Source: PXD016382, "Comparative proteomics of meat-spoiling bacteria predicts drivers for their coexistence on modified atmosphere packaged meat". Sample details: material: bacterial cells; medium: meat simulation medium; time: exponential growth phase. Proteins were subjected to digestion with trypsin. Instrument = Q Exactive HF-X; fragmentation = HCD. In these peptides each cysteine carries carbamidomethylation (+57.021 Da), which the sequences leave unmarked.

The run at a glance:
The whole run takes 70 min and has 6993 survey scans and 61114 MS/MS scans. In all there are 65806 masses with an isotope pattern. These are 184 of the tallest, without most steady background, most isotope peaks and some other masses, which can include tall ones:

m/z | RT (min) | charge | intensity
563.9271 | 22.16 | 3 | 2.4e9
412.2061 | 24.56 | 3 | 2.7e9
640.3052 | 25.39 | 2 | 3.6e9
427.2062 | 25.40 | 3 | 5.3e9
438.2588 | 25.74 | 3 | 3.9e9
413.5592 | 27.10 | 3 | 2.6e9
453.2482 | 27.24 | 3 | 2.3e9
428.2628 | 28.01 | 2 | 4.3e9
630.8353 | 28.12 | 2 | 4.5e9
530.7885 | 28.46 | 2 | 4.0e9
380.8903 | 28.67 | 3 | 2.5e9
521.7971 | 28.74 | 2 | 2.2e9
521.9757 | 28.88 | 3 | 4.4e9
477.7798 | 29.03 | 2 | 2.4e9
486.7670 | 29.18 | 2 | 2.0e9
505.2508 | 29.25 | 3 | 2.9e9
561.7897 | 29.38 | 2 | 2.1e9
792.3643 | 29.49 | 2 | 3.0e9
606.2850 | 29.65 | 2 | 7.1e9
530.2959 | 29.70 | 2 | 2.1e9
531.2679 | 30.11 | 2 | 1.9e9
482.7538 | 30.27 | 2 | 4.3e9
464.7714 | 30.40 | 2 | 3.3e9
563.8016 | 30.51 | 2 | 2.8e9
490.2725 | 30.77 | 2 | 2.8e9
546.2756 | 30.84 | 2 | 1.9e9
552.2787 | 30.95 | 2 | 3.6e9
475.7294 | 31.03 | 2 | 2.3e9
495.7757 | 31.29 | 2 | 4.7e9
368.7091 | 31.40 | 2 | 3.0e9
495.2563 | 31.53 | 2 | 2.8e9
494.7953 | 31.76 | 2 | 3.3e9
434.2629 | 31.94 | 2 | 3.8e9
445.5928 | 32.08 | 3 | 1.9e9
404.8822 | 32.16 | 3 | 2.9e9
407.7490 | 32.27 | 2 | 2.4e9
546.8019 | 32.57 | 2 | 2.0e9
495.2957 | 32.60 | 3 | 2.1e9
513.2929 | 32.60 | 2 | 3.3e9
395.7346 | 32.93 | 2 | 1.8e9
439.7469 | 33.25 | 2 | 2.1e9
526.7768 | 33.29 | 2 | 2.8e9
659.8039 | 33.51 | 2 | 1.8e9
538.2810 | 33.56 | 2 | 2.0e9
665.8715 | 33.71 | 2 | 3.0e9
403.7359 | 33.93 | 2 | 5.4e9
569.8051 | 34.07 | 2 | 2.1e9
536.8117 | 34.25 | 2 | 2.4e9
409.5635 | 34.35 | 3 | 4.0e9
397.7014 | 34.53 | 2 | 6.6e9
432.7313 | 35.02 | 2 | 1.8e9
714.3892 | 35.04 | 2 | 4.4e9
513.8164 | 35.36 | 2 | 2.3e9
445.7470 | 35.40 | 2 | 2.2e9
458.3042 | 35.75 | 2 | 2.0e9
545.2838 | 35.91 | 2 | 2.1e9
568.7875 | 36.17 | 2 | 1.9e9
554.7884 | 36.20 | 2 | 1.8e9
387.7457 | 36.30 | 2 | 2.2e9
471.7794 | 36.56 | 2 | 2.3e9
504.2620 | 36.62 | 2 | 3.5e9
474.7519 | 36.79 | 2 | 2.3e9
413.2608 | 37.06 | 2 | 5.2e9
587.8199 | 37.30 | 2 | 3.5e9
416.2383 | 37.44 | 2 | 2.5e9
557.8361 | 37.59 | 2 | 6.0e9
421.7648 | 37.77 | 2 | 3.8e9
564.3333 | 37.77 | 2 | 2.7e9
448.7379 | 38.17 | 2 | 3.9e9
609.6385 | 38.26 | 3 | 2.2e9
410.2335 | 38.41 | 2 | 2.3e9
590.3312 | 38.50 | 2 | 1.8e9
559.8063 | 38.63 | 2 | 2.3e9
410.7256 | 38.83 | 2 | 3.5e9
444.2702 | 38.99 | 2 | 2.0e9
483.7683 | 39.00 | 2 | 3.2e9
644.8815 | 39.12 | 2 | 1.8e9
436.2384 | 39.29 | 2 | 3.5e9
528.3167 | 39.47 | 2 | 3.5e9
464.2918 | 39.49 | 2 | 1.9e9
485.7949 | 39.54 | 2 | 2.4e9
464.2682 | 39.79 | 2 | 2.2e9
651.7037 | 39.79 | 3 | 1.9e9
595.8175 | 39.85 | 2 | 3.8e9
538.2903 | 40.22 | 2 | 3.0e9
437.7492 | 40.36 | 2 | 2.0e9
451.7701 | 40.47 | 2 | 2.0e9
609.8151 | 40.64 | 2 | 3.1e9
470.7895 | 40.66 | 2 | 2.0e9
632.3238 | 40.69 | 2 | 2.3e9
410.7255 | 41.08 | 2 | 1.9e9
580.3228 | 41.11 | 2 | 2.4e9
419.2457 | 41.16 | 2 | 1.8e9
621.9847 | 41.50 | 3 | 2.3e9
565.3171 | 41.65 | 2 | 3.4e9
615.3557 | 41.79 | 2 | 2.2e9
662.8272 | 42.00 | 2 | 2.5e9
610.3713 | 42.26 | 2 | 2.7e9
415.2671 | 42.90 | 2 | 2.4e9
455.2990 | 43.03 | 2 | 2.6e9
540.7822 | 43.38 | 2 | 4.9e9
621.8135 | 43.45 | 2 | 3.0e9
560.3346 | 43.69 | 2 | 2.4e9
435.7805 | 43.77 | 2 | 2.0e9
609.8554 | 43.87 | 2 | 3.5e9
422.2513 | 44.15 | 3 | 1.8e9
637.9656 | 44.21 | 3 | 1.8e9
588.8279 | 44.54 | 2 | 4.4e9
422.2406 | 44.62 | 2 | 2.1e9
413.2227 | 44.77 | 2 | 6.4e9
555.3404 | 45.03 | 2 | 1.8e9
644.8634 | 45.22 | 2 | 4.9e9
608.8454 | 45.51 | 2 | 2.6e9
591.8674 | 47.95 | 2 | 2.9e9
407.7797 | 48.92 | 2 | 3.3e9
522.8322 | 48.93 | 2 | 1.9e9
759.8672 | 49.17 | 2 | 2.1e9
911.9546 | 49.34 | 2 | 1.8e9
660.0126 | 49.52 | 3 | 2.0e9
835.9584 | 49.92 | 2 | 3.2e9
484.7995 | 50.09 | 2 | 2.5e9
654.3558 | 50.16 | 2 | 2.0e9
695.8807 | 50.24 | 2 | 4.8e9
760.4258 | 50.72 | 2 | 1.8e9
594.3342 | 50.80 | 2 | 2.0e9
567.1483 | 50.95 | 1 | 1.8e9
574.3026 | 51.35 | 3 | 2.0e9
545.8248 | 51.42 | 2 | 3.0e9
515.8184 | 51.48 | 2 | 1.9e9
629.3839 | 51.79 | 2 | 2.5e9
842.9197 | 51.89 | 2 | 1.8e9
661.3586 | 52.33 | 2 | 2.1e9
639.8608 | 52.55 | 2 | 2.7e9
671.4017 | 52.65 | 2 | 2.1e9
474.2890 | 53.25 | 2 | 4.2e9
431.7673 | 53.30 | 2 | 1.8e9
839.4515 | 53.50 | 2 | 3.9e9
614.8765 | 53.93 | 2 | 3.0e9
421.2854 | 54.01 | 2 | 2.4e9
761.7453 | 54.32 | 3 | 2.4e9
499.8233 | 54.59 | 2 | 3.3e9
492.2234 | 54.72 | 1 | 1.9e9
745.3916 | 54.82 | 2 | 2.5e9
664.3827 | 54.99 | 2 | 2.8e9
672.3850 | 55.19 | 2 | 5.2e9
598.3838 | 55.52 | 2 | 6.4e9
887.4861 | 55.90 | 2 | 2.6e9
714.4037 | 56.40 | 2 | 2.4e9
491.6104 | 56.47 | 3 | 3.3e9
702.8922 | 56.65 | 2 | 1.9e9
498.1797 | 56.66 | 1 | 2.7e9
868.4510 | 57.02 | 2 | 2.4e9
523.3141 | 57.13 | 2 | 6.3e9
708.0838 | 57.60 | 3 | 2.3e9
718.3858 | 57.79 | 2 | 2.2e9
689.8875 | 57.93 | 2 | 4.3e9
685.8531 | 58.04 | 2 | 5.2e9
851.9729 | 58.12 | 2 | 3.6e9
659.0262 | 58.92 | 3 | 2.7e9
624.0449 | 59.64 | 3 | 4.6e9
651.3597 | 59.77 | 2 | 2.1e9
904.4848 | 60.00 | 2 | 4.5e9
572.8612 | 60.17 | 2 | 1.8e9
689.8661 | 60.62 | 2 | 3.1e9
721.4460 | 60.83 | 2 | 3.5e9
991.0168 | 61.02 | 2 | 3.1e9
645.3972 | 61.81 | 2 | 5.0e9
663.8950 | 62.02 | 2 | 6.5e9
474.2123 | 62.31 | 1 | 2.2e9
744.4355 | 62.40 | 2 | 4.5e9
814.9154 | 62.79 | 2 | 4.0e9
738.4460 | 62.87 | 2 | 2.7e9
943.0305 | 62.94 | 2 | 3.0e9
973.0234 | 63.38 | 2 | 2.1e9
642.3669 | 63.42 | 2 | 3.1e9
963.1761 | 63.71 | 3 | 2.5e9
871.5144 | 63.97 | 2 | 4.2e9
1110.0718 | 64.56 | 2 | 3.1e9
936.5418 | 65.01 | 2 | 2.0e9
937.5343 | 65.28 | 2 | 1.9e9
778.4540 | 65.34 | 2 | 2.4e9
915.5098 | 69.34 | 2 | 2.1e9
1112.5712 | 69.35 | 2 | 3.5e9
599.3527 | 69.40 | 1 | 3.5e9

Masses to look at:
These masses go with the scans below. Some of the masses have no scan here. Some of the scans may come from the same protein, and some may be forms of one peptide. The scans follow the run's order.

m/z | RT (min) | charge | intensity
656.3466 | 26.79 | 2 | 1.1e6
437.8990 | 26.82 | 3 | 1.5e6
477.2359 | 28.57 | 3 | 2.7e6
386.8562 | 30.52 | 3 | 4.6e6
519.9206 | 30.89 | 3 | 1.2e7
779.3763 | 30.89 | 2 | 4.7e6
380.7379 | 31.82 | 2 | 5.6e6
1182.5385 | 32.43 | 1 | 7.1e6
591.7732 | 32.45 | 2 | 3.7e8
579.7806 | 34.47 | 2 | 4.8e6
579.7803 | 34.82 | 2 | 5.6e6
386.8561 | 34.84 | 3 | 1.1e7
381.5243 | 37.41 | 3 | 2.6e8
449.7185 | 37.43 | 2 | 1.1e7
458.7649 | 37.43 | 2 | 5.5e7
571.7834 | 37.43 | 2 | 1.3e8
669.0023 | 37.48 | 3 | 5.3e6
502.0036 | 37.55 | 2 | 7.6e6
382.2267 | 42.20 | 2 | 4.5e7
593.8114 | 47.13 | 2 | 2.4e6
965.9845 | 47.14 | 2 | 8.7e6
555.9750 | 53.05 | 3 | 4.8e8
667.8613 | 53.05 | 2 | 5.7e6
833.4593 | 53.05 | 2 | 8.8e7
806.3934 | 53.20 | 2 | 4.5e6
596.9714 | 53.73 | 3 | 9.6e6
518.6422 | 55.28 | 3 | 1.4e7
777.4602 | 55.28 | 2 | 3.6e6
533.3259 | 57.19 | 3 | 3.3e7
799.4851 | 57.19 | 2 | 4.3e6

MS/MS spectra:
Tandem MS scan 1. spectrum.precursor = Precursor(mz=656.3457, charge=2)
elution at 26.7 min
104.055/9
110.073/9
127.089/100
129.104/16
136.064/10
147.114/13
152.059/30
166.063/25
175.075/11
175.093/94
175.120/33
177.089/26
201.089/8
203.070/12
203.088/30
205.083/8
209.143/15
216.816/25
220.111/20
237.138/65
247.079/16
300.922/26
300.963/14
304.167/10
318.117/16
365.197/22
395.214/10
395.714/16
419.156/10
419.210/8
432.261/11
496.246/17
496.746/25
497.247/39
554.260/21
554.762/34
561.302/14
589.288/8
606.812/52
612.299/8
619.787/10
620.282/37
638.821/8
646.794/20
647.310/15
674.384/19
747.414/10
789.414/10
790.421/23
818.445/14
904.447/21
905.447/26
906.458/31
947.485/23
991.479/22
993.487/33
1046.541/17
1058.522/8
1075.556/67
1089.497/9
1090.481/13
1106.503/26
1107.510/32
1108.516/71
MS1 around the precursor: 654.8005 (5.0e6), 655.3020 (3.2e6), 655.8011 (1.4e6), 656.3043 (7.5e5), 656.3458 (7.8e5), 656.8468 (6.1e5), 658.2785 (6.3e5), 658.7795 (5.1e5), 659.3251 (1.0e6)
Candidate: VHQEASTEALAR, fairly high, 95%
Assigned peaks: immonium H at 110.073, y1+ at 175.120, a2+ at 209.143, b2+ at 237.138, b3+ at 365.197, y11++ at 606.812, y7+ at 747.414, y8+ at 818.445, y9+ at 947.485, y10-NH3+ at 1058.522, y10+ at 1075.556

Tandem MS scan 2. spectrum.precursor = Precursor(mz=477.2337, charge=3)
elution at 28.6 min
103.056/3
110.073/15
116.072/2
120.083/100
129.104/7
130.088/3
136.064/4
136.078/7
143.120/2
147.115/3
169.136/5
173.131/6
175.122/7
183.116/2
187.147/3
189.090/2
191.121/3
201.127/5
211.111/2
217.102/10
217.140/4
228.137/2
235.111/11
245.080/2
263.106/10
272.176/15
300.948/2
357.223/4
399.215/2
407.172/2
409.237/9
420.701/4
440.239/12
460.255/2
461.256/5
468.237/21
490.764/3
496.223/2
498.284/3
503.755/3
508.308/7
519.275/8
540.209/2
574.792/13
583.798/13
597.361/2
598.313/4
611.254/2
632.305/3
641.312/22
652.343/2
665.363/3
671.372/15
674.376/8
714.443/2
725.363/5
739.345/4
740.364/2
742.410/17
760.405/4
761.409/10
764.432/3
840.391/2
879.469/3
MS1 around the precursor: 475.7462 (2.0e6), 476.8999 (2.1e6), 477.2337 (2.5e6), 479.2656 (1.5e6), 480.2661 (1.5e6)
Candidate: FDEGTHAYVHPR picked at isotope +1, high, 99%
Assigned peaks: immonium H at 110.073, immonium F at 120.083, immonium Y at 136.078, y1+ at 175.122, a2+ at 235.111, internal DE at 245.080, b2+ at 263.106, y2+ at 272.176, y3+ at 409.237, y7++ at 440.239, y8++ at 490.764, y4+ at 508.308, y9++ at 519.275, y10-H2O++ at 574.792, y10++ at 583.798, y11-H2O++ at 632.305, y11++ at 641.312, y5+ at 671.372, y6+ at 742.410, y7+ at 879.469

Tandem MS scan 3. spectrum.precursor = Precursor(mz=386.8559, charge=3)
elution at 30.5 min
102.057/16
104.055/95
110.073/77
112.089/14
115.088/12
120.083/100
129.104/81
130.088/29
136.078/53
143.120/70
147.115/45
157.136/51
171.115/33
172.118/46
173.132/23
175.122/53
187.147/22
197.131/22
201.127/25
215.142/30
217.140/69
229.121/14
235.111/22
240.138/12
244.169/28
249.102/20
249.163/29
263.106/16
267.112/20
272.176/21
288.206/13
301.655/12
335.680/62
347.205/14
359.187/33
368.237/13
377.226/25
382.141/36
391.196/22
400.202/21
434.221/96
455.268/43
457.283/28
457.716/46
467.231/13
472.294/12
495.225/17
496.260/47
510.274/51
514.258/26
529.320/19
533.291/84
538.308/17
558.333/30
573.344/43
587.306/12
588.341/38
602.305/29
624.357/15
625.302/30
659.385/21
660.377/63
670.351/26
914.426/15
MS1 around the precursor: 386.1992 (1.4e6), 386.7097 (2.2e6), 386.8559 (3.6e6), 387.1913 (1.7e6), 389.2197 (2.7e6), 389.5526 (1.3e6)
Candidate: MIDEHVGW(+15.99)R, medium, 75%
Assigned peaks: immonium E at 102.057, immonium M at 104.055, immonium H at 110.073, immonium R-NH3 at 112.089, y1+ at 175.122, a2+ at 217.140, y5++ at 335.680, y2-H2O+ at 359.187, internal DEH at 382.141, y6-H2O++ at 391.196, y6++ at 400.202, y3+ at 434.221, y7++ at 457.716, internal IDEH at 495.225, y8++ at 514.258, y4+ at 533.291, y5+ at 670.351, y7+ at 914.426

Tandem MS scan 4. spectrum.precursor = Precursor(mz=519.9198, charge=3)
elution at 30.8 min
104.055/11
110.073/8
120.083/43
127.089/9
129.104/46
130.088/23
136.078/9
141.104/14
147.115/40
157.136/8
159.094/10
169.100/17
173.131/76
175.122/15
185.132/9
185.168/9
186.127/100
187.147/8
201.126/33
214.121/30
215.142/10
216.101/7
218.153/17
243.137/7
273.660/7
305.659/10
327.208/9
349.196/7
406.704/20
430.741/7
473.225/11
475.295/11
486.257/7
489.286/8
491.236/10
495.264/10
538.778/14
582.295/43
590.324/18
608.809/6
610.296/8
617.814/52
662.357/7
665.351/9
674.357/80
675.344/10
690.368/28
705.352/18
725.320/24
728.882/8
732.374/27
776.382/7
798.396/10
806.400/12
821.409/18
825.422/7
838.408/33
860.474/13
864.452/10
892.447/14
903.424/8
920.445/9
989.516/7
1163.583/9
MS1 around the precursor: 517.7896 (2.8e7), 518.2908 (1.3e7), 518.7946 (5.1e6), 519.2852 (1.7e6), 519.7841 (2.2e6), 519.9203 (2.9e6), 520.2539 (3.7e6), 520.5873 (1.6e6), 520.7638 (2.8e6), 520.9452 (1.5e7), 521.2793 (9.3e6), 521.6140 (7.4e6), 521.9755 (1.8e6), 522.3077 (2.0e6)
Candidate: M(+15.99)KNTFNTDDTNLK, high, 99%
Assigned peaks: immonium M at 104.055, immonium F at 120.083, y1-H2O+ at 129.104, y1-NH3+ at 130.088, y1+ at 147.115, b4-H2O+ at 473.225, y4+ at 475.295, b4+ at 491.236, y5+ at 590.324, y6+ at 705.352, y7+ at 806.400, y8-NH3+ at 903.424, y8+ at 920.445
Another precursor seems to contribute: GRFVTEMAK, charge 2, m/z 519.78; its peaks: y2+ at 218.153, y3+ at 349.196, b6+ at 690.368, b7+ at 821.409, b8+ at 892.447

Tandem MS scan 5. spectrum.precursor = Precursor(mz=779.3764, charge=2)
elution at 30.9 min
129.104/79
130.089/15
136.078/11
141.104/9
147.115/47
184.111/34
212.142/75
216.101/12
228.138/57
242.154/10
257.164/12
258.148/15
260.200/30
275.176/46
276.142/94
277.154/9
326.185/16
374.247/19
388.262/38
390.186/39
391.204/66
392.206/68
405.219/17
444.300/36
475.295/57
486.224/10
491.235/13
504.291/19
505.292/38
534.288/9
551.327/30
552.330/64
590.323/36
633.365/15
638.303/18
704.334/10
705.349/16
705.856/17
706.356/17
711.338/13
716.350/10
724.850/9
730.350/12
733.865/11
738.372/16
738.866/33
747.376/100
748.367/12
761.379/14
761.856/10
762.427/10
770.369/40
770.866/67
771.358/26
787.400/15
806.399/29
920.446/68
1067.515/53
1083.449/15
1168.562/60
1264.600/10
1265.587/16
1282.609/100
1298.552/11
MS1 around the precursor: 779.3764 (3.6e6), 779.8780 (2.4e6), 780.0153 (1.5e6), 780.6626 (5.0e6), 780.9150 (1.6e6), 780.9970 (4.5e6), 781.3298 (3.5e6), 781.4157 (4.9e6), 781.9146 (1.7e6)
The same neutral mass as scan 4, at another charge and at about the same time. The peaks in common include that scan's b4+, y1+, y4+, y5+, y6+, y7+ and y8+.
Candidate: M(+15.99)KNTFNTDDTNLK, high, 99%
Assigned peaks: y1-H2O+ at 129.104, y1-NH3+ at 130.089, y1+ at 147.115, b2-CH4SO+ at 212.142, internal NT at 216.101, internal NL at 228.138, y2+ at 260.200, b2+ at 276.142, b3-CH4SO+ at 326.185, y3+ at 374.247, b3+ at 390.186, y4+ at 475.295, b4+ at 491.235, y5+ at 590.323, b5+ at 638.303, y6+ at 705.349, y12++ at 705.856, y12++ M+1 at 706.356, p-CH4SO++ at 747.376, p-H2O++ at 770.369, p-NH3++ at 770.866, y7+ at 806.399, y8+ at 920.446, y9+ at 1067.515, b9+ at 1083.449, y10+ at 1168.562, y11-H2O+ at 1264.600, y11-NH3+ at 1265.587, y11+ at 1282.609, b11+ at 1298.552

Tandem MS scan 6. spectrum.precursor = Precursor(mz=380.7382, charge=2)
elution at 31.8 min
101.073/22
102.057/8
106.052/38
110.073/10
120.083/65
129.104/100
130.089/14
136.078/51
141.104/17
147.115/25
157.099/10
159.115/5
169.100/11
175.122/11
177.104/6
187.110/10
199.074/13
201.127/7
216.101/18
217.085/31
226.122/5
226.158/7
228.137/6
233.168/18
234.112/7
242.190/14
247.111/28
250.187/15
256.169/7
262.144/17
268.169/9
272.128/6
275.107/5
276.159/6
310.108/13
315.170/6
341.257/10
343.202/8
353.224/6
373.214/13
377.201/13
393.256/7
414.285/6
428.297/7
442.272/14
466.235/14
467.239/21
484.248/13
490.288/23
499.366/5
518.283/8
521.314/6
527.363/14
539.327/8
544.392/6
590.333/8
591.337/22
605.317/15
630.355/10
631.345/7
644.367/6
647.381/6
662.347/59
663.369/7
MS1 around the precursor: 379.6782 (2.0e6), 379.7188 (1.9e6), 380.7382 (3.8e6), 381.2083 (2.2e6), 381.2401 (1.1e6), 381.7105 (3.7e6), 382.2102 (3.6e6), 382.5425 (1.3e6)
Candidate: LKVSVQS, medium, 80%
Assigned peaks: immonium Q at 101.073, y1+ at 106.052, y2-H2O+ at 216.101, y2-NH3+ at 217.085, y2+ at 234.112, b2+ at 242.190, y3-H2O+ at 315.170, b3+ at 341.257, b4+ at 428.297, a5+ at 499.366, b5+ at 527.363, y6-NH3+ at 630.355, y6+ at 647.381

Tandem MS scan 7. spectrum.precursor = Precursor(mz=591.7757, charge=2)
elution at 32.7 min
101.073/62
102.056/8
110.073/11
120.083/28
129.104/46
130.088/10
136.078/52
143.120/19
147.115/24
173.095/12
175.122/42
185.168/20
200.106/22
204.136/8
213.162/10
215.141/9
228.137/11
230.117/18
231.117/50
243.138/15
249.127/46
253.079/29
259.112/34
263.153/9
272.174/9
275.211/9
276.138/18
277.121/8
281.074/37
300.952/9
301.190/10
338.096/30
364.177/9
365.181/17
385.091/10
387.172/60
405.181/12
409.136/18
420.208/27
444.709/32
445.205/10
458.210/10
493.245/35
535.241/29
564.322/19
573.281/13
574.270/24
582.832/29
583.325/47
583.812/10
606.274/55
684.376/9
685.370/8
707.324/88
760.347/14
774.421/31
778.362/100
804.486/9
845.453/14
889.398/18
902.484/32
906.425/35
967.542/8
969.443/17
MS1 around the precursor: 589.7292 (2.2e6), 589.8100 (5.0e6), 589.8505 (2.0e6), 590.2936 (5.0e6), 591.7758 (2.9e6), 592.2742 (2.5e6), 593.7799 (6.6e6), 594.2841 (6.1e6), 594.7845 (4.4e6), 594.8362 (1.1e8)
Candidate: EFQATADNMR, high, 99%
Assigned peaks: immonium Q at 101.073, a1+ at 102.056, immonium F at 120.083, y1+ at 175.122, a2+ at 249.127, b2-H2O+ at 259.112, b2+ at 277.121, b3-H2O+ at 387.172, b3+ at 405.181, y3+ at 420.208, y8-H2O++ at 444.709, y8-NH3++ at 445.205, b4-H2O+ at 458.210, y4+ at 535.241, y5+ at 606.274, y6+ at 707.324, y7-H2O+ at 760.347, y7+ at 778.362, y8-NH3+ at 889.398, y8+ at 906.425

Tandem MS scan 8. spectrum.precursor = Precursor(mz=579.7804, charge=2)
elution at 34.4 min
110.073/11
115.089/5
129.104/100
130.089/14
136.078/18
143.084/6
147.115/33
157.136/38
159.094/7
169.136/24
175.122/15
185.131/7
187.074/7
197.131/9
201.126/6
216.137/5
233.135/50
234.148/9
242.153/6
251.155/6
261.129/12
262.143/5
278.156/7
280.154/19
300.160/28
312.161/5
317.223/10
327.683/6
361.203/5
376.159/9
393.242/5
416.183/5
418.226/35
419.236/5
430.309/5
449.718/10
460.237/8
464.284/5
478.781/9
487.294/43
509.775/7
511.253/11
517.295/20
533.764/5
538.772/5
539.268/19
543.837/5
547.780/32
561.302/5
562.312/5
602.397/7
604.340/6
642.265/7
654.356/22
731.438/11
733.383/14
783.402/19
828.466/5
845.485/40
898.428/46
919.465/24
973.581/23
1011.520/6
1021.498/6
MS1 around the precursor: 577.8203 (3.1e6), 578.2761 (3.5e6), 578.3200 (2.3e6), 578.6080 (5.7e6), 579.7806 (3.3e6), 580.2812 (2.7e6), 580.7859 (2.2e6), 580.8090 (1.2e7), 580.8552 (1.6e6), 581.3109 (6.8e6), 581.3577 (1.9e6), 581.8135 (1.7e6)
Candidate: M(+15.99)IDEHVGWR, high, 99%
Assigned peaks: immonium H at 110.073, immonium W at 159.094, y1+ at 175.122, b2-CH4SO+ at 197.131, a2+ at 233.135, b2+ at 261.129, b3-CH4SO+ at 312.161, y5++ at 327.683, y2+ at 361.203, b3+ at 376.159, y3+ at 418.226, y7++ at 449.718, y4+ at 517.295, p-CH4SO++ at 547.780, b5+ at 642.265, y5+ at 654.356, y6+ at 783.402, y7+ at 898.428, y8+ at 1011.520

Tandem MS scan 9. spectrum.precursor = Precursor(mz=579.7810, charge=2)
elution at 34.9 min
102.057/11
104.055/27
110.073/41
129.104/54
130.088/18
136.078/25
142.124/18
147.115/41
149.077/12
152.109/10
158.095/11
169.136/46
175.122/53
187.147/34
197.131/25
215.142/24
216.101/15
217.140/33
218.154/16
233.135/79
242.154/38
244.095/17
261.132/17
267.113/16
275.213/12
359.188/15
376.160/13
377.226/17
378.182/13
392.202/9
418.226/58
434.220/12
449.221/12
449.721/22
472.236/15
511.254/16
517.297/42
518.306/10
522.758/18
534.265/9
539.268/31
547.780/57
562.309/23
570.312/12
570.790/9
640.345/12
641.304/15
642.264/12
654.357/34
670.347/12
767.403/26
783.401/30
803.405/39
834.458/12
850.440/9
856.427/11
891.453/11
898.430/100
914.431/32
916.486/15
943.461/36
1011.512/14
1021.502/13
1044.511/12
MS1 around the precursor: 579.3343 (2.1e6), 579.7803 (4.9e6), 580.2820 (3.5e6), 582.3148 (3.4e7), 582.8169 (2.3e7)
Same precursor as scan 8 and at about the same time. The peaks in common include scan 8's y1+, y3+, y4+, y5+, y6+, y7+, y7++ and y8+.
Candidate: M(+15.99)IDEHVGWR, high, 99%
Assigned peaks: immonium E at 102.057, immonium M at 104.055, immonium H at 110.073, y1-NH3+ at 158.095, y1+ at 175.122, b2-CH4SO+ at 197.131, a2+ at 233.135, b2+ at 261.132, b3+ at 376.160, y6++ at 392.202, y3+ at 418.226, y7++ at 449.721, y4+ at 517.297, p-CH4SO++ at 547.780, b5+ at 642.264, y5+ at 654.357, y6+ at 783.401, y7+ at 898.430, y8+ at 1011.512

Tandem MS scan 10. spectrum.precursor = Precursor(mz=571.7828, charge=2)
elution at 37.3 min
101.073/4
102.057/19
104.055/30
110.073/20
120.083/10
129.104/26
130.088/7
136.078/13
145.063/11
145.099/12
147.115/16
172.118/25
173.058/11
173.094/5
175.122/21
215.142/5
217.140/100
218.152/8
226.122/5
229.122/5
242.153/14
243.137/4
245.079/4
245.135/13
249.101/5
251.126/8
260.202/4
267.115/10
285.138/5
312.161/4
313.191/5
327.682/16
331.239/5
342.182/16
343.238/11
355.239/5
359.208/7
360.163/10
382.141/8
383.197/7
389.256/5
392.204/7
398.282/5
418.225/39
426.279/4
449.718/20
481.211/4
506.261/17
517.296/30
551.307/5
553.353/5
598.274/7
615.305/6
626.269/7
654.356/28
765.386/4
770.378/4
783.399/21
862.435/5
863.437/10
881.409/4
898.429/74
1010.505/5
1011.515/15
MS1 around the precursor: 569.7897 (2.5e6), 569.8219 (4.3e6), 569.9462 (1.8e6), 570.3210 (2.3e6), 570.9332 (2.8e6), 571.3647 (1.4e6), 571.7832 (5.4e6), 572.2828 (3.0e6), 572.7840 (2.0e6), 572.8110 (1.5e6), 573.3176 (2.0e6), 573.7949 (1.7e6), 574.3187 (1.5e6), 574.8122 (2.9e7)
Compared with scan 8, this peptide measures about 16.00 Da lighter. Shared peaks include that scan's y3+, y4+, y5+, y5++, y6+, y7+, y7++ and y8+. Shifted by that mass: scan 8's b2+ to 245.135, b3+ to 360.163, b5+ to 626.269.
Candidate: MIDEHVGWR, high, 99%
Assigned peaks: immonium E at 102.057, immonium M at 104.055, immonium H at 110.073, y1+ at 175.122, a2+ at 217.140, internal ID at 229.122, internal DE at 245.079, b2+ at 245.135, y5++ at 327.682, b3+ at 360.163, internal DEH at 382.141, y6-H2O++ at 383.197, y6++ at 392.204, y3+ at 418.225, y7++ at 449.718, internal DEHV at 481.211, y8++ at 506.261, y4+ at 517.296, a5+ at 598.274, b5+ at 626.269, y5+ at 654.356, y6-H2O+ at 765.386, y6+ at 783.399, y7-NH3+ at 881.409, y7+ at 898.429, y8+ at 1011.515

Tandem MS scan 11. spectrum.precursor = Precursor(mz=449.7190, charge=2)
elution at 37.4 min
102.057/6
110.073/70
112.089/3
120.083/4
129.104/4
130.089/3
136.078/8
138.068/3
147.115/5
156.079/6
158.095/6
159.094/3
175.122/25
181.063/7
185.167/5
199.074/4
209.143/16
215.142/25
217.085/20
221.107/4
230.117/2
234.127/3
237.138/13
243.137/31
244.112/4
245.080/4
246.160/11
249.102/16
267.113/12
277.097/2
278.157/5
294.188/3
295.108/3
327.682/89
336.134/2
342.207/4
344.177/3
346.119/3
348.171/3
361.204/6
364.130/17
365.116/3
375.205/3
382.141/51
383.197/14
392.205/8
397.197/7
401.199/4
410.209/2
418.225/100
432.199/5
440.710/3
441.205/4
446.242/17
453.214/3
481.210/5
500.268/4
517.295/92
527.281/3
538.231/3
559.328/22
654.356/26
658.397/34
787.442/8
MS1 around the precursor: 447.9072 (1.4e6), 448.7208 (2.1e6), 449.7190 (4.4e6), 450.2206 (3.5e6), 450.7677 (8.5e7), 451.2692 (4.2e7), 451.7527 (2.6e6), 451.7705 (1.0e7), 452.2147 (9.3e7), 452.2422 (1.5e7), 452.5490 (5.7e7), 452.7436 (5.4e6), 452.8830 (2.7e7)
Compared with scan 10, the neutral mass is about 244.13 Da lighter. The two peak together, so the shorter may have broken off the longer in the ion source. Shared peaks include scan 10's y1+, y3+, y4+, y5+, y5++ and y6++. Moved by the same mass: that scan's b5+ to 382.141 (b3+ here).
Candidate: DEHVGWR, high, 99%
Assigned peaks: immonium E at 102.057, immonium H at 110.073, immonium R-NH3 at 112.089, y1-NH3+ at 158.095, immonium W at 159.094, y1+ at 175.122, internal HV-CO at 209.143, a2+ at 217.085, internal HV at 237.138, internal GW at 244.112, b2+ at 245.080, internal EH-H2O at 249.102, internal EH at 267.113, y5++ at 327.682, y2-NH3+ at 344.177, y2+ at 361.204, b3-H2O+ at 364.130, b3+ at 382.141, y6-H2O++ at 383.197, y6++ at 392.205, y3-NH3+ at 401.199, y3+ at 418.225, p-H2O++ at 440.710, p-NH3++ at 441.205, a4+ at 453.214, b4+ at 481.210, y4-NH3+ at 500.268, y4+ at 517.295, b5+ at 538.231, y5+ at 654.356

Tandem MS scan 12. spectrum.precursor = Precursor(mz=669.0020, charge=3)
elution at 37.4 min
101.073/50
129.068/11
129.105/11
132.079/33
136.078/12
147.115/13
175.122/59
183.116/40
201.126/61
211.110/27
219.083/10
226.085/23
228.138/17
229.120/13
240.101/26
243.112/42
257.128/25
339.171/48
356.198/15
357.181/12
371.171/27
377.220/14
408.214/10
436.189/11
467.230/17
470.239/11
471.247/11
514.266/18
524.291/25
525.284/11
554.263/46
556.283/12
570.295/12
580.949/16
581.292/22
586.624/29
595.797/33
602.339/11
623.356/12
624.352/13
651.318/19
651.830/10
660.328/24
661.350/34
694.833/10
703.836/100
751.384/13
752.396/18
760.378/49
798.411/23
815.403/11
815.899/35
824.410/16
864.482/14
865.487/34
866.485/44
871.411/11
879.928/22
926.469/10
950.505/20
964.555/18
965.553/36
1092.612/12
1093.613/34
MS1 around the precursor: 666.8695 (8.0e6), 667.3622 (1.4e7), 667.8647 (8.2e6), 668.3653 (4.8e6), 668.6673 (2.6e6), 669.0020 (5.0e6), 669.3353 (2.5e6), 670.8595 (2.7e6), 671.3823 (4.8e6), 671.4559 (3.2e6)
Candidate: EVQQLSEYTQHHFTTR picked at isotope +1, high, 99%
Assigned peaks: immonium Q at 101.073, immonium Y at 136.078, y1+ at 175.122, a2+ at 201.126, b2-H2O+ at 211.110, internal VQ at 228.138, b2+ at 229.120, internal QQ at 257.128, b3-H2O+ at 339.171, internal VQQ at 356.198, b3+ at 357.181, y3+ at 377.220, b4-H2O+ at 467.230, y8++ at 514.266, y4+ at 524.291, y9++ at 595.797, y10-H2O++ at 651.318, y5+ at 661.350, y11-H2O++ at 694.833, y11++ at 703.836, y12++ at 760.378, y6+ at 798.411, y13-H2O++ at 815.403, y13-NH3++ at 815.899, y13++ at 824.410, y14-NH3++ at 879.928, y7+ at 926.469

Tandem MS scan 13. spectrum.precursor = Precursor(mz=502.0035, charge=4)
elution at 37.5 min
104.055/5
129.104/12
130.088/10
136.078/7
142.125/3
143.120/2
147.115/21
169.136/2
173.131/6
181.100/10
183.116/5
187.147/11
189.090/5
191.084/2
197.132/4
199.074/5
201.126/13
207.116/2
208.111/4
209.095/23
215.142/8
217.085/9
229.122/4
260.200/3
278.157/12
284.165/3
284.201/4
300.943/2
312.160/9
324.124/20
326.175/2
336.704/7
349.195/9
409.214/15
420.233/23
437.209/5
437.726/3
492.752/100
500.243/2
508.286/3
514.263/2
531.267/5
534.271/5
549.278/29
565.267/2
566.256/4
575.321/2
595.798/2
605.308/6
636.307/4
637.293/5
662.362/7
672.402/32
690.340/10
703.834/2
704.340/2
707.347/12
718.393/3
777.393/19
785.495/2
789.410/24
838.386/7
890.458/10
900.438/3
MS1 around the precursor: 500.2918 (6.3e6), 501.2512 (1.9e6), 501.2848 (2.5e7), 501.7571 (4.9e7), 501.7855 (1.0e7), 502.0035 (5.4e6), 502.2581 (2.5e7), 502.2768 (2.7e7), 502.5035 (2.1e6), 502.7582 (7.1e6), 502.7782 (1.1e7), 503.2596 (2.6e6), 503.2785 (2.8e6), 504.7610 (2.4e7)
Candidate: EVQQLSEYTQHHFTTR picked at isotope +1, very low, 30%
Assigned peaks: immonium Y at 136.078, a2+ at 201.126, b2+ at 229.122, y8++ at 514.263, y9++ at 595.798, y11++ at 703.834, y11++ M+1 at 704.340

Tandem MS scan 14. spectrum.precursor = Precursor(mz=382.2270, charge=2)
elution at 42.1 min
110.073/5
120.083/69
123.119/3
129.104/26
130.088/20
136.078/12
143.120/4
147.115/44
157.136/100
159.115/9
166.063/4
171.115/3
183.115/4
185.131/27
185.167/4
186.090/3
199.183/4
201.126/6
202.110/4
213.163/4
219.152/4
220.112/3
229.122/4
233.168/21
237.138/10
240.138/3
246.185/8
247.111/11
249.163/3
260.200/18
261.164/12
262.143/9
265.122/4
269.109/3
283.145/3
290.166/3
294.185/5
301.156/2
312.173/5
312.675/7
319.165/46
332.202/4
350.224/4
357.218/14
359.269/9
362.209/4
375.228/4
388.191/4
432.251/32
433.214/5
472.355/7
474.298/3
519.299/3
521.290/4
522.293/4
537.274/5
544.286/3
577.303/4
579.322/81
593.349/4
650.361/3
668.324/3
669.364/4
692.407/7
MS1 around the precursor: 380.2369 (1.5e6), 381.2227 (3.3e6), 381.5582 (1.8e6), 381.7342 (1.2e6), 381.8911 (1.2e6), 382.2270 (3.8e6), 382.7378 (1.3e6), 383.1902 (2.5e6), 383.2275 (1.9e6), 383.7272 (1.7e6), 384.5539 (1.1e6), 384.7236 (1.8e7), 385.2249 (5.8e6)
Candidate: ALFLGDK, high, 99%
Assigned peaks: immonium F at 120.083, y1-H2O+ at 129.104, y1-NH3+ at 130.088, internal LG-CO at 143.120, y1+ at 147.115, a2+ at 157.136, internal LG at 171.115, b2+ at 185.131, internal LF-CO at 233.168, internal LF at 261.164, y2+ at 262.143, y5++ at 290.166, y3-H2O+ at 301.156, y3+ at 319.165, b3+ at 332.202, y4+ at 432.251, internal FLGD at 433.214, y5+ at 579.322, y6+ at 692.407
Another precursor seems to contribute: VHLGNFVEVK, charge 3, m/z 381.22; its peaks: b2+ at 237.138, y2+ at 246.185, b3+ at 350.224, y3+ at 375.228, y4+ at 474.298, b5+ at 521.290

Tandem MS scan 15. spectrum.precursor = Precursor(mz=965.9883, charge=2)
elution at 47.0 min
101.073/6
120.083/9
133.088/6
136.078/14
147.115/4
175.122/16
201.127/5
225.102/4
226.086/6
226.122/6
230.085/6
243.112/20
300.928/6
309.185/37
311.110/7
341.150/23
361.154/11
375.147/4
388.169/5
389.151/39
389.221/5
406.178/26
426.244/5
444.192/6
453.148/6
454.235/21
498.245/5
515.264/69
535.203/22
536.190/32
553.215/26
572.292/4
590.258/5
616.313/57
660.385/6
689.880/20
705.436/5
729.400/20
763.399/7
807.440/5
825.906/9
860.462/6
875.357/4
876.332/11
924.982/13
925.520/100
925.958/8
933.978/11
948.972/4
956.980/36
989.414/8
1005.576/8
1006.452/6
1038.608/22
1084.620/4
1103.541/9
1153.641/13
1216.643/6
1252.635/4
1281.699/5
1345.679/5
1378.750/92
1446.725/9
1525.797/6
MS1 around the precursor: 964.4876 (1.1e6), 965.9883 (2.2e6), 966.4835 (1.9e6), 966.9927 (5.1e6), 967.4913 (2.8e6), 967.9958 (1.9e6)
Candidate: QNYM(+15.99)PQDLPVITPQDR, high, 99%
Assigned peaks: a1+ at 101.073, immonium Y at 136.078, y1+ at 175.122, b2-H2O+ at 225.102, b2-NH3+ at 226.086, internal PQ at 226.122, b2+ at 243.112, internal YM(+15.99) at 311.110, internal PQD at 341.150, b3-H2O+ at 388.169, b3-NH3+ at 389.151, b3+ at 406.178, internal PQDL at 454.235, y4+ at 515.264, b4-H2O+ at 535.203, b4-NH3+ at 536.190, b4+ at 553.215, y5+ at 616.313, y12++ at 689.880, y6+ at 729.400, y13++ at 763.399, b7-NH3+ at 876.332, y8+ at 925.520, p-CH4SO++ at 933.978, p-H2O++ at 956.980, b8-NH3+ at 989.414, b8+ at 1006.452, y9+ at 1038.608, y10+ at 1153.641, y11+ at 1281.699, y12+ at 1378.750, y13+ at 1525.797

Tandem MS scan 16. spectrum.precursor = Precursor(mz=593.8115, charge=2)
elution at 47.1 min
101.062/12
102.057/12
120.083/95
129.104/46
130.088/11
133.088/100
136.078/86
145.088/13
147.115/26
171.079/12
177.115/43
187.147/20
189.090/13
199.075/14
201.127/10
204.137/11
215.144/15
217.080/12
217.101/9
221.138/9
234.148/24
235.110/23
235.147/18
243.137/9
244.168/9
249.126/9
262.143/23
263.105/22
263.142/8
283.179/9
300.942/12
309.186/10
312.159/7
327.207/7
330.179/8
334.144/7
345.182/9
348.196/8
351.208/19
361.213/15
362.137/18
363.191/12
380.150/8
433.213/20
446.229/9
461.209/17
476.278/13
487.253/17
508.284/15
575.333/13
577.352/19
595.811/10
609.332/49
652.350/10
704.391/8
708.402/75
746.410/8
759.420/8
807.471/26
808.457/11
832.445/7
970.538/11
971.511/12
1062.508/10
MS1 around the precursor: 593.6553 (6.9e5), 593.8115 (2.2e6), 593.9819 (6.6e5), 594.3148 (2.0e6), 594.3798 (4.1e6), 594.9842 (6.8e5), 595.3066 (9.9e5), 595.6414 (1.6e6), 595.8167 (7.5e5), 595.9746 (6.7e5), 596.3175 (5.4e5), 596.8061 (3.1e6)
Candidate: ESYVVTFVDK, high, 99%
Assigned peaks: a1+ at 102.057, immonium F at 120.083, y1-H2O+ at 129.104, y1-NH3+ at 130.088, immonium Y at 136.078, y1+ at 147.115, a2+ at 189.090, b2-H2O+ at 199.075, internal VT at 201.127, internal YV-CO at 235.147, internal TF at 249.126, y2+ at 262.143, internal YV at 263.142, internal VTF at 348.196, y3+ at 361.213, b3-H2O+ at 362.137, b3+ at 380.150, b4-H2O+ at 461.209, y4+ at 508.284, y5+ at 609.332, y6+ at 708.402, y7+ at 807.471, y8+ at 970.538

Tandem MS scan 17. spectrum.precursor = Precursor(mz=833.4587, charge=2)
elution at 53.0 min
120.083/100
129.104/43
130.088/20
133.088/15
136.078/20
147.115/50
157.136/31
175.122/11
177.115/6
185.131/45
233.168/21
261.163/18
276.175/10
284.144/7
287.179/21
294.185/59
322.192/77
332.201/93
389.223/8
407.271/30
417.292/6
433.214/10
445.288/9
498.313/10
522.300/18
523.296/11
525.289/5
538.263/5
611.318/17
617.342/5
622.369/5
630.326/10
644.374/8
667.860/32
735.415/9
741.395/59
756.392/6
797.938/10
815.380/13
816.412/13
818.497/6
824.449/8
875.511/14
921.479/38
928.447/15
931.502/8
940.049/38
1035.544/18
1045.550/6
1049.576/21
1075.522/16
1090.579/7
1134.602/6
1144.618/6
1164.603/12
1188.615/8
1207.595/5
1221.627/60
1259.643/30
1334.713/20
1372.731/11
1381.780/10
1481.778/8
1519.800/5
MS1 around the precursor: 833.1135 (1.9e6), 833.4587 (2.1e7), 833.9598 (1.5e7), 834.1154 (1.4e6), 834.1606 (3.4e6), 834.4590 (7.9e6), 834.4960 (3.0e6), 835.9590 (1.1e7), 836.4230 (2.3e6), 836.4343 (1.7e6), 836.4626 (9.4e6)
Against scan 14, this peptide measures about 902.46 Da heavier. The peaks in common include scan 14's b2+, b3+ and y1+. Moved by the same mass, divided by the ion's charge: that scan's y2+ to 1164.603 (y10+ here), y3+ to 1221.627 (y11+ here), y4+ to 1334.713 (y12+ here), y5+ to 1481.778 (y13+ here), y5++ to 741.395 (y13++ here).
Candidate: ALFLGDKGENVDLFK, high, 99%
Assigned peaks: immonium F at 120.083, y1-H2O+ at 129.104, y1-NH3+ at 130.088, y1+ at 147.115, a2+ at 157.136, b2+ at 185.131, internal LF-CO at 233.168, internal LF at 261.163, y2-H2O+ at 276.175, y2+ at 294.185, b3+ at 332.201, y3+ at 407.271, a4+ at 417.292, internal FLGD at 433.214, b4+ at 445.288, y4+ at 522.300, y9++ at 525.289, y11++ at 611.318, b6+ at 617.342, b12++ at 630.326, y12++ at 667.860, y6+ at 735.415, y13++ at 741.395, y14++ at 797.938, p-H2O++ at 824.449, y8+ at 921.479, b9+ at 931.502, b10+ at 1045.550, y9+ at 1049.576, b11+ at 1144.618, y10+ at 1164.603, y11+ at 1221.627, b12+ at 1259.643, y12+ at 1334.713, b13+ at 1372.731, y13+ at 1481.778, b14+ at 1519.800

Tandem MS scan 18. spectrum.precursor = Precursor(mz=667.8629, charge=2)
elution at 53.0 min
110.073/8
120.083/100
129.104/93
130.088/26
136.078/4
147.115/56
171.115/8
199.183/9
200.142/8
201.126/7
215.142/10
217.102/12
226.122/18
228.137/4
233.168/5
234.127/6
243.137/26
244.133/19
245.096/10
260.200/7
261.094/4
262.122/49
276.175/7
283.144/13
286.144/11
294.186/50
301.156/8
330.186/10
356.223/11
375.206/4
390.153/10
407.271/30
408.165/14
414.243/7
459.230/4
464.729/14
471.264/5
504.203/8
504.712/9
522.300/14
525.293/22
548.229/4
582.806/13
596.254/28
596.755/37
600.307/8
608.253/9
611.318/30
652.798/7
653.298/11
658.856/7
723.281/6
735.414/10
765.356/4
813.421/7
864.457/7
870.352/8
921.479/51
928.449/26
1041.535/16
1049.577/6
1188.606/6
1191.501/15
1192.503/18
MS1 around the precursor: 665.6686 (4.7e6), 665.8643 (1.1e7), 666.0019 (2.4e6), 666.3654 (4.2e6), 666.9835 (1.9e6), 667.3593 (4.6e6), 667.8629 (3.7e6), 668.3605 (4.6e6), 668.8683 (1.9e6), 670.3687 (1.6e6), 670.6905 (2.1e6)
Relative to scan 17, this peptide measures about 331.19 Da lighter. The two peak together, so the shorter may have broken off the longer in the ion source. Shared peaks include scan 17's y2+, y3+, y4+, y6+, y8+, y9+, y9++ and y11++. Shifted by that mass, divided by the ion's charge: that scan's b6+ to 286.144 (b3+ here), b9+ to 600.307 (b6+ here), b11+ to 813.421 (b8+ here), b12+ to 928.449 (b9+ here), b12++ to 464.729 (b9++ here).
Candidate: LGDKGENVDLFK, high, 99%
Assigned peaks: immonium F at 120.083, y1-H2O+ at 129.104, y1-NH3+ at 130.088, y1+ at 147.115, b2+ at 171.115, internal DK at 244.133, y2-H2O+ at 276.175, b3+ at 286.144, y2+ at 294.186, internal GDK at 301.156, y3+ at 407.271, b4+ at 414.243, b9++ at 464.729, b5+ at 471.264, y4+ at 522.300, y9++ at 525.293, y10++ at 582.806, b6+ at 600.307, y11++ at 611.318, p-H2O++ at 658.856, y6+ at 735.414, b8+ at 813.421, y7+ at 864.457, y8+ at 921.479, b9+ at 928.449, b10+ at 1041.535, y9+ at 1049.577, b11+ at 1188.606

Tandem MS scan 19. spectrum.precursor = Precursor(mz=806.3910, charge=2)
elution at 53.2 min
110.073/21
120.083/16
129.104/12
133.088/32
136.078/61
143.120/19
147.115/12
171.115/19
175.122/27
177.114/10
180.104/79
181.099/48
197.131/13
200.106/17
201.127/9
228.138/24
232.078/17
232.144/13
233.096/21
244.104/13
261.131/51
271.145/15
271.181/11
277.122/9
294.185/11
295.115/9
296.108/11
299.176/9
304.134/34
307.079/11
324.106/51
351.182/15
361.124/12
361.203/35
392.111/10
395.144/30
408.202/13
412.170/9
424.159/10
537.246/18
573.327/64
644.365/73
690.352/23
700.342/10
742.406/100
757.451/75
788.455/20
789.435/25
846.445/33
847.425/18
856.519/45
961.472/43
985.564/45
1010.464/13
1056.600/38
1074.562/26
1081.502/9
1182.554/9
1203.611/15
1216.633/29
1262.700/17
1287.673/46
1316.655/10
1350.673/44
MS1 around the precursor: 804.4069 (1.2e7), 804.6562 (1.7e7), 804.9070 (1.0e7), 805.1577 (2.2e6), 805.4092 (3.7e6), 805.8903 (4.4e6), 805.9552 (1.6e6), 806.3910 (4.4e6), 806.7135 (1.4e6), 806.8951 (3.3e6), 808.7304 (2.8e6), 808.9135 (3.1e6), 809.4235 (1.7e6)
Candidate: YCACAEVIAPLMGR picked at isotope +1, high, 99%
Assigned peaks: immonium Y at 136.078, y1+ at 175.122, y2+ at 232.144, a2+ at 296.108, b2+ at 324.106, internal CAE at 361.124, internal CAC at 392.111, b3+ at 395.144, y5+ at 573.327, y6+ at 644.365, y7+ at 757.451, y8+ at 856.519, y9+ at 985.564, y10+ at 1056.600, y11+ at 1216.633, y12+ at 1287.673

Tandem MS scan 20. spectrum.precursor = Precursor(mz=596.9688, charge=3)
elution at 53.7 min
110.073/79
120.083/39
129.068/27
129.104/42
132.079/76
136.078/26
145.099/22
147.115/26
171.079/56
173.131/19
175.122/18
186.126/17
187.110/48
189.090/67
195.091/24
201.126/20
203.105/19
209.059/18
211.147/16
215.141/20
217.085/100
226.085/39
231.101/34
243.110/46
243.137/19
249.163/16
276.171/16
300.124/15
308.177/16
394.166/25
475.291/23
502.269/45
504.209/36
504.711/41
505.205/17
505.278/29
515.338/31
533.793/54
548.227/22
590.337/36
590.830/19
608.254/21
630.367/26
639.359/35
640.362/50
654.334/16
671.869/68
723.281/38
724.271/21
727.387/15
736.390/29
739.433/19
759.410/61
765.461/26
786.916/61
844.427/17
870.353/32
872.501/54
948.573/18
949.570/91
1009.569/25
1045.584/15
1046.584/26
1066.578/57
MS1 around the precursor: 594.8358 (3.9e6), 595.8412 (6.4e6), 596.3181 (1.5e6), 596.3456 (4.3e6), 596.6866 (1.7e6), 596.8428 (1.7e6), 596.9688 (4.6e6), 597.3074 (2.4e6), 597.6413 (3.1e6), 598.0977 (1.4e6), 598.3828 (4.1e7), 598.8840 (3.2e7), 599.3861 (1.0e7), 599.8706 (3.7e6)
Candidate: TDTEYIGHIEDLINR, fairly high, 90%
Assigned peaks: immonium H at 110.073, immonium Y at 136.078, y1+ at 175.122, a2+ at 189.090, b2+ at 217.085, b3-H2O+ at 300.124, internal IGH at 308.177, internal TEY at 394.166, y8++ at 505.278, y4+ at 515.338, y9++ at 533.793, y10++ at 590.337, y5+ at 630.367, y11++ at 671.869, y12-H2O++ at 727.387, y12++ at 736.390, y6+ at 759.410, y13++ at 786.916, y14++ at 844.427, y7+ at 872.501, y9+ at 1066.578

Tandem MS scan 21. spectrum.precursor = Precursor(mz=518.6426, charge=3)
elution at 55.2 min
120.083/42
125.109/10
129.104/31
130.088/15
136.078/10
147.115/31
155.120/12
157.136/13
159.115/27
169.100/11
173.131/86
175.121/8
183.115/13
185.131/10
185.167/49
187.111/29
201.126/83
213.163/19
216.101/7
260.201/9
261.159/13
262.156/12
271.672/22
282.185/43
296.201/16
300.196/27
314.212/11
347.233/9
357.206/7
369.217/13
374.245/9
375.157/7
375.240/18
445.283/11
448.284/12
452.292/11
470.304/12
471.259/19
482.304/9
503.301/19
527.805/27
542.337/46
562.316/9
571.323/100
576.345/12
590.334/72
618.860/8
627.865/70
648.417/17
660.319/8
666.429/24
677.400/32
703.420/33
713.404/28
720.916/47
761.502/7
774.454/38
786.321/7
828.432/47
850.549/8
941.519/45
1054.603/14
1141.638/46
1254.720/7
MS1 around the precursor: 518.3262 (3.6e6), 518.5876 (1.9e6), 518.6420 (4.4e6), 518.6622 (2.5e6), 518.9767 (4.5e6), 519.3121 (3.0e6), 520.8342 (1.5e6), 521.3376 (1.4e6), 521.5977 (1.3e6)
Candidate: ELEVPVIALSQLSR, high, 99%
Assigned peaks: y1+ at 175.121, y2+ at 262.156, y3+ at 375.240, y4+ at 503.301, y10++ at 542.337, y5+ at 590.334, y6+ at 703.420, y7+ at 774.454

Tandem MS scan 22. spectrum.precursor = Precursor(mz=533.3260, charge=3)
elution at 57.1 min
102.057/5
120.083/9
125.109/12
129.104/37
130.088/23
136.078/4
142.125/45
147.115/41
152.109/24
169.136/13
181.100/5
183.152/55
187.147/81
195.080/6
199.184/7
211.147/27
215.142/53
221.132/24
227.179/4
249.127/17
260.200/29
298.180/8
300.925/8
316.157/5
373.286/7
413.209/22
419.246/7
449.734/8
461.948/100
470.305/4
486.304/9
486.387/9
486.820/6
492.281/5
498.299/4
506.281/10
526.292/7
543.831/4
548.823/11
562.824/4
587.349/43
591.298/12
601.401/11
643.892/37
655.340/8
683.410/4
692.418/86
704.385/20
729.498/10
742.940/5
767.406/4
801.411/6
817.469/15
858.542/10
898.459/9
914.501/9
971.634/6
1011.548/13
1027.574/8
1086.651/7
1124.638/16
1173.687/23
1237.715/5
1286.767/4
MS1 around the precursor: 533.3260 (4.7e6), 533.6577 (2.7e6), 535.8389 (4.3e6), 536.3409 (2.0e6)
Candidate: LTPLSDLEKDIIIK, high, 99%
Assigned peaks: immonium E at 102.057, y1-H2O+ at 129.104, y1-NH3+ at 130.088, y1+ at 147.115, internal PL-CO at 183.152, y3++ at 187.147, internal II-CO at 199.184, internal PL at 211.147, b2+ at 215.142, internal II at 227.179, y2+ at 260.200, internal PLS at 298.180, internal LSD at 316.157, y3+ at 373.286, internal PLSD at 413.209, y12+++ at 461.948, internal KDII at 470.305, internal PLSDL at 526.292, y9++ at 543.831, y10++ at 587.349, y5+ at 601.401, y11++ at 643.892, internal PLSDLE at 655.340, y12-H2O++ at 683.410, y12++ at 692.418, y6+ at 729.498, y13++ at 742.940, y7+ at 858.542, y8+ at 971.634, y9+ at 1086.651, y10+ at 1173.687, y11+ at 1286.767

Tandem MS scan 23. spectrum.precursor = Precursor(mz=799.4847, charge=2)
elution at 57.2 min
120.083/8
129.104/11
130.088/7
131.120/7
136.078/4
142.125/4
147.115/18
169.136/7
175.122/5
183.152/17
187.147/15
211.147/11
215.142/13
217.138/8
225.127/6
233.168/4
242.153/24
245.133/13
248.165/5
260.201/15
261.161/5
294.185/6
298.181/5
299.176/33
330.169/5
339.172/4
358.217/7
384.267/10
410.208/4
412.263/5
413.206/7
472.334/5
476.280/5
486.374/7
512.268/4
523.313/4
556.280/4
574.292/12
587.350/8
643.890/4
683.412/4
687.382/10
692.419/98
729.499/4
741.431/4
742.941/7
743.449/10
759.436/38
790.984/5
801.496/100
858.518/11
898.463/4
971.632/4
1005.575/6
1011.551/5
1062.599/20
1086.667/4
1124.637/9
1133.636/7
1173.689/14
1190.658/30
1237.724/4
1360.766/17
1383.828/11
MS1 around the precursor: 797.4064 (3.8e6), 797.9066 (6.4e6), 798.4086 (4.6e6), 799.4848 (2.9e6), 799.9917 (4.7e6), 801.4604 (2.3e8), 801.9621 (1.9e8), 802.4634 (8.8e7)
Same neutral mass as scan 22, at another charge and at about the same time. Shared peaks include scan 22's y6+, y8+, y9+, y10+, y10++, y11++, y12++ and y13++.
Candidate: LTPLSDLEKDIIIK, high, 99%
Assigned peaks: y1-H2O+ at 129.104, y1-NH3+ at 130.088, y1+ at 147.115, a2+ at 187.147, b2+ at 215.142, y2+ at 260.201, b3-H2O+ at 294.185, internal PLS at 298.181, internal PLSD at 413.206, y4+ at 486.374, y10++ at 587.350, y11++ at 643.890, y12-H2O++ at 683.412, y12++ at 692.419, y6+ at 729.499, y13++ at 742.941, y13++ M+1 at 743.449, y8+ at 971.632, y9+ at 1086.667, y10+ at 1173.689, y12+ at 1383.828

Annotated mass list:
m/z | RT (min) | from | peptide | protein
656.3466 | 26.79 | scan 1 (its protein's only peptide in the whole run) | VHQEASTEALAR | Peptidase M20 dimerisation domain-containing protein (A0A7Z8CY38) (rests on one peptide)
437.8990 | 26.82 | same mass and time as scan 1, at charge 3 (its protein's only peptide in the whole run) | VHQEASTEALAR | Peptidase M20 dimerisation domain-containing protein (A0A7Z8CY38) (rests on one peptide)
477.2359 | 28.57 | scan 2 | FDEGTHAYVHPR picked at isotope +1 | Hydrolase (A0A2R8A1Y7)
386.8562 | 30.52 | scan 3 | MIDEHVGW(+15.99)R (uncertain) | tdc, if the peptide is right
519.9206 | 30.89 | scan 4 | M(+15.99)KNTFNTDDTNLK | tdc
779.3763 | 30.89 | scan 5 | M(+15.99)KNTFNTDDTNLK | tdc
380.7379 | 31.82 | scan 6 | LKVSVQS (uncertain) | Hydrolase (A0A2R8A1Y7), if the peptide is right
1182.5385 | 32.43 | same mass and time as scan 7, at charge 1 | EFQATADNMR | tdc
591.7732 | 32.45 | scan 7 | EFQATADNMR | tdc
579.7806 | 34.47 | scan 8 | M(+15.99)IDEHVGWR | tdc
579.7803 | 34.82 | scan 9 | M(+15.99)IDEHVGWR | tdc
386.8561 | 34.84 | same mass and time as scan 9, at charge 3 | M(+15.99)IDEHVGWR | tdc
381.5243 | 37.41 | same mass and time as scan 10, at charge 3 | MIDEHVGWR | tdc
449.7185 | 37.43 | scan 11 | DEHVGWR | tdc
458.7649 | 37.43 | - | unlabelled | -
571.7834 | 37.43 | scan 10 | MIDEHVGWR | tdc
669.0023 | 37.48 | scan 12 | EVQQLSEYTQHHFTTR picked at isotope +1 | Hydrolase (A0A2R8A1Y7)
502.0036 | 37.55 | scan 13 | EVQQLSEYTQHHFTTR picked at isotope +1 (only a guess) | Hydrolase (A0A2R8A1Y7), if the peptide is right
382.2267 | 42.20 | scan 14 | ALFLGDK | tdc
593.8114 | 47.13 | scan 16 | ESYVVTFVDK | Hydrolase (A0A2R8A1Y7)
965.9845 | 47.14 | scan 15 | QNYM(+15.99)PQDLPVITPQDR | tdc
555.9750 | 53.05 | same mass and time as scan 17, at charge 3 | ALFLGDKGENVDLFK | tdc
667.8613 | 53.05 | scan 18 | LGDKGENVDLFK | tdc
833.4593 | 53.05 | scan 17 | ALFLGDKGENVDLFK | tdc
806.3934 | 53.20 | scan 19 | YCACAEVIAPLMGR picked at isotope +1 | Hydrolase (A0A2R8A1Y7)
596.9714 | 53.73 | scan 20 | TDTEYIGHIEDLINR | Hydrolase (A0A2R8A1Y7)
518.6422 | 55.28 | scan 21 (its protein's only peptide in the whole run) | ELEVPVIALSQLSR | dnaC (rests on one peptide)
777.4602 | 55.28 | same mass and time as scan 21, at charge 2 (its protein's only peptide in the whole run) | ELEVPVIALSQLSR | dnaC (rests on one peptide)
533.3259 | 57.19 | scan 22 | LTPLSDLEKDIIIK | Hydrolase (A0A2R8A1Y7)
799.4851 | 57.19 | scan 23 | LTPLSDLEKDIIIK | Hydrolase (A0A2R8A1Y7)

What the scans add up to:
- Scans 2, 12, 16, 19, 20, 22 and 23: 6 peptides of Hydrolase (CKN69_13070, A0A2R8A1Y7). These scans cover residues 8-22, 24-39, 83-94, 103-116 and 130-153 of its 171 residues. Scans 6 and 13 may belong here too.
- Scans 4, 5, 7, 8, 9, 10, 11, 14, 15, 17 and 18: 8 peptides of Tyrosine decarboxylase (tdc, A0AAW8R8H0). These scans cover residues 1-28, 34-58 and 62-71 of its 620 residues. Scan 3 may belong here too.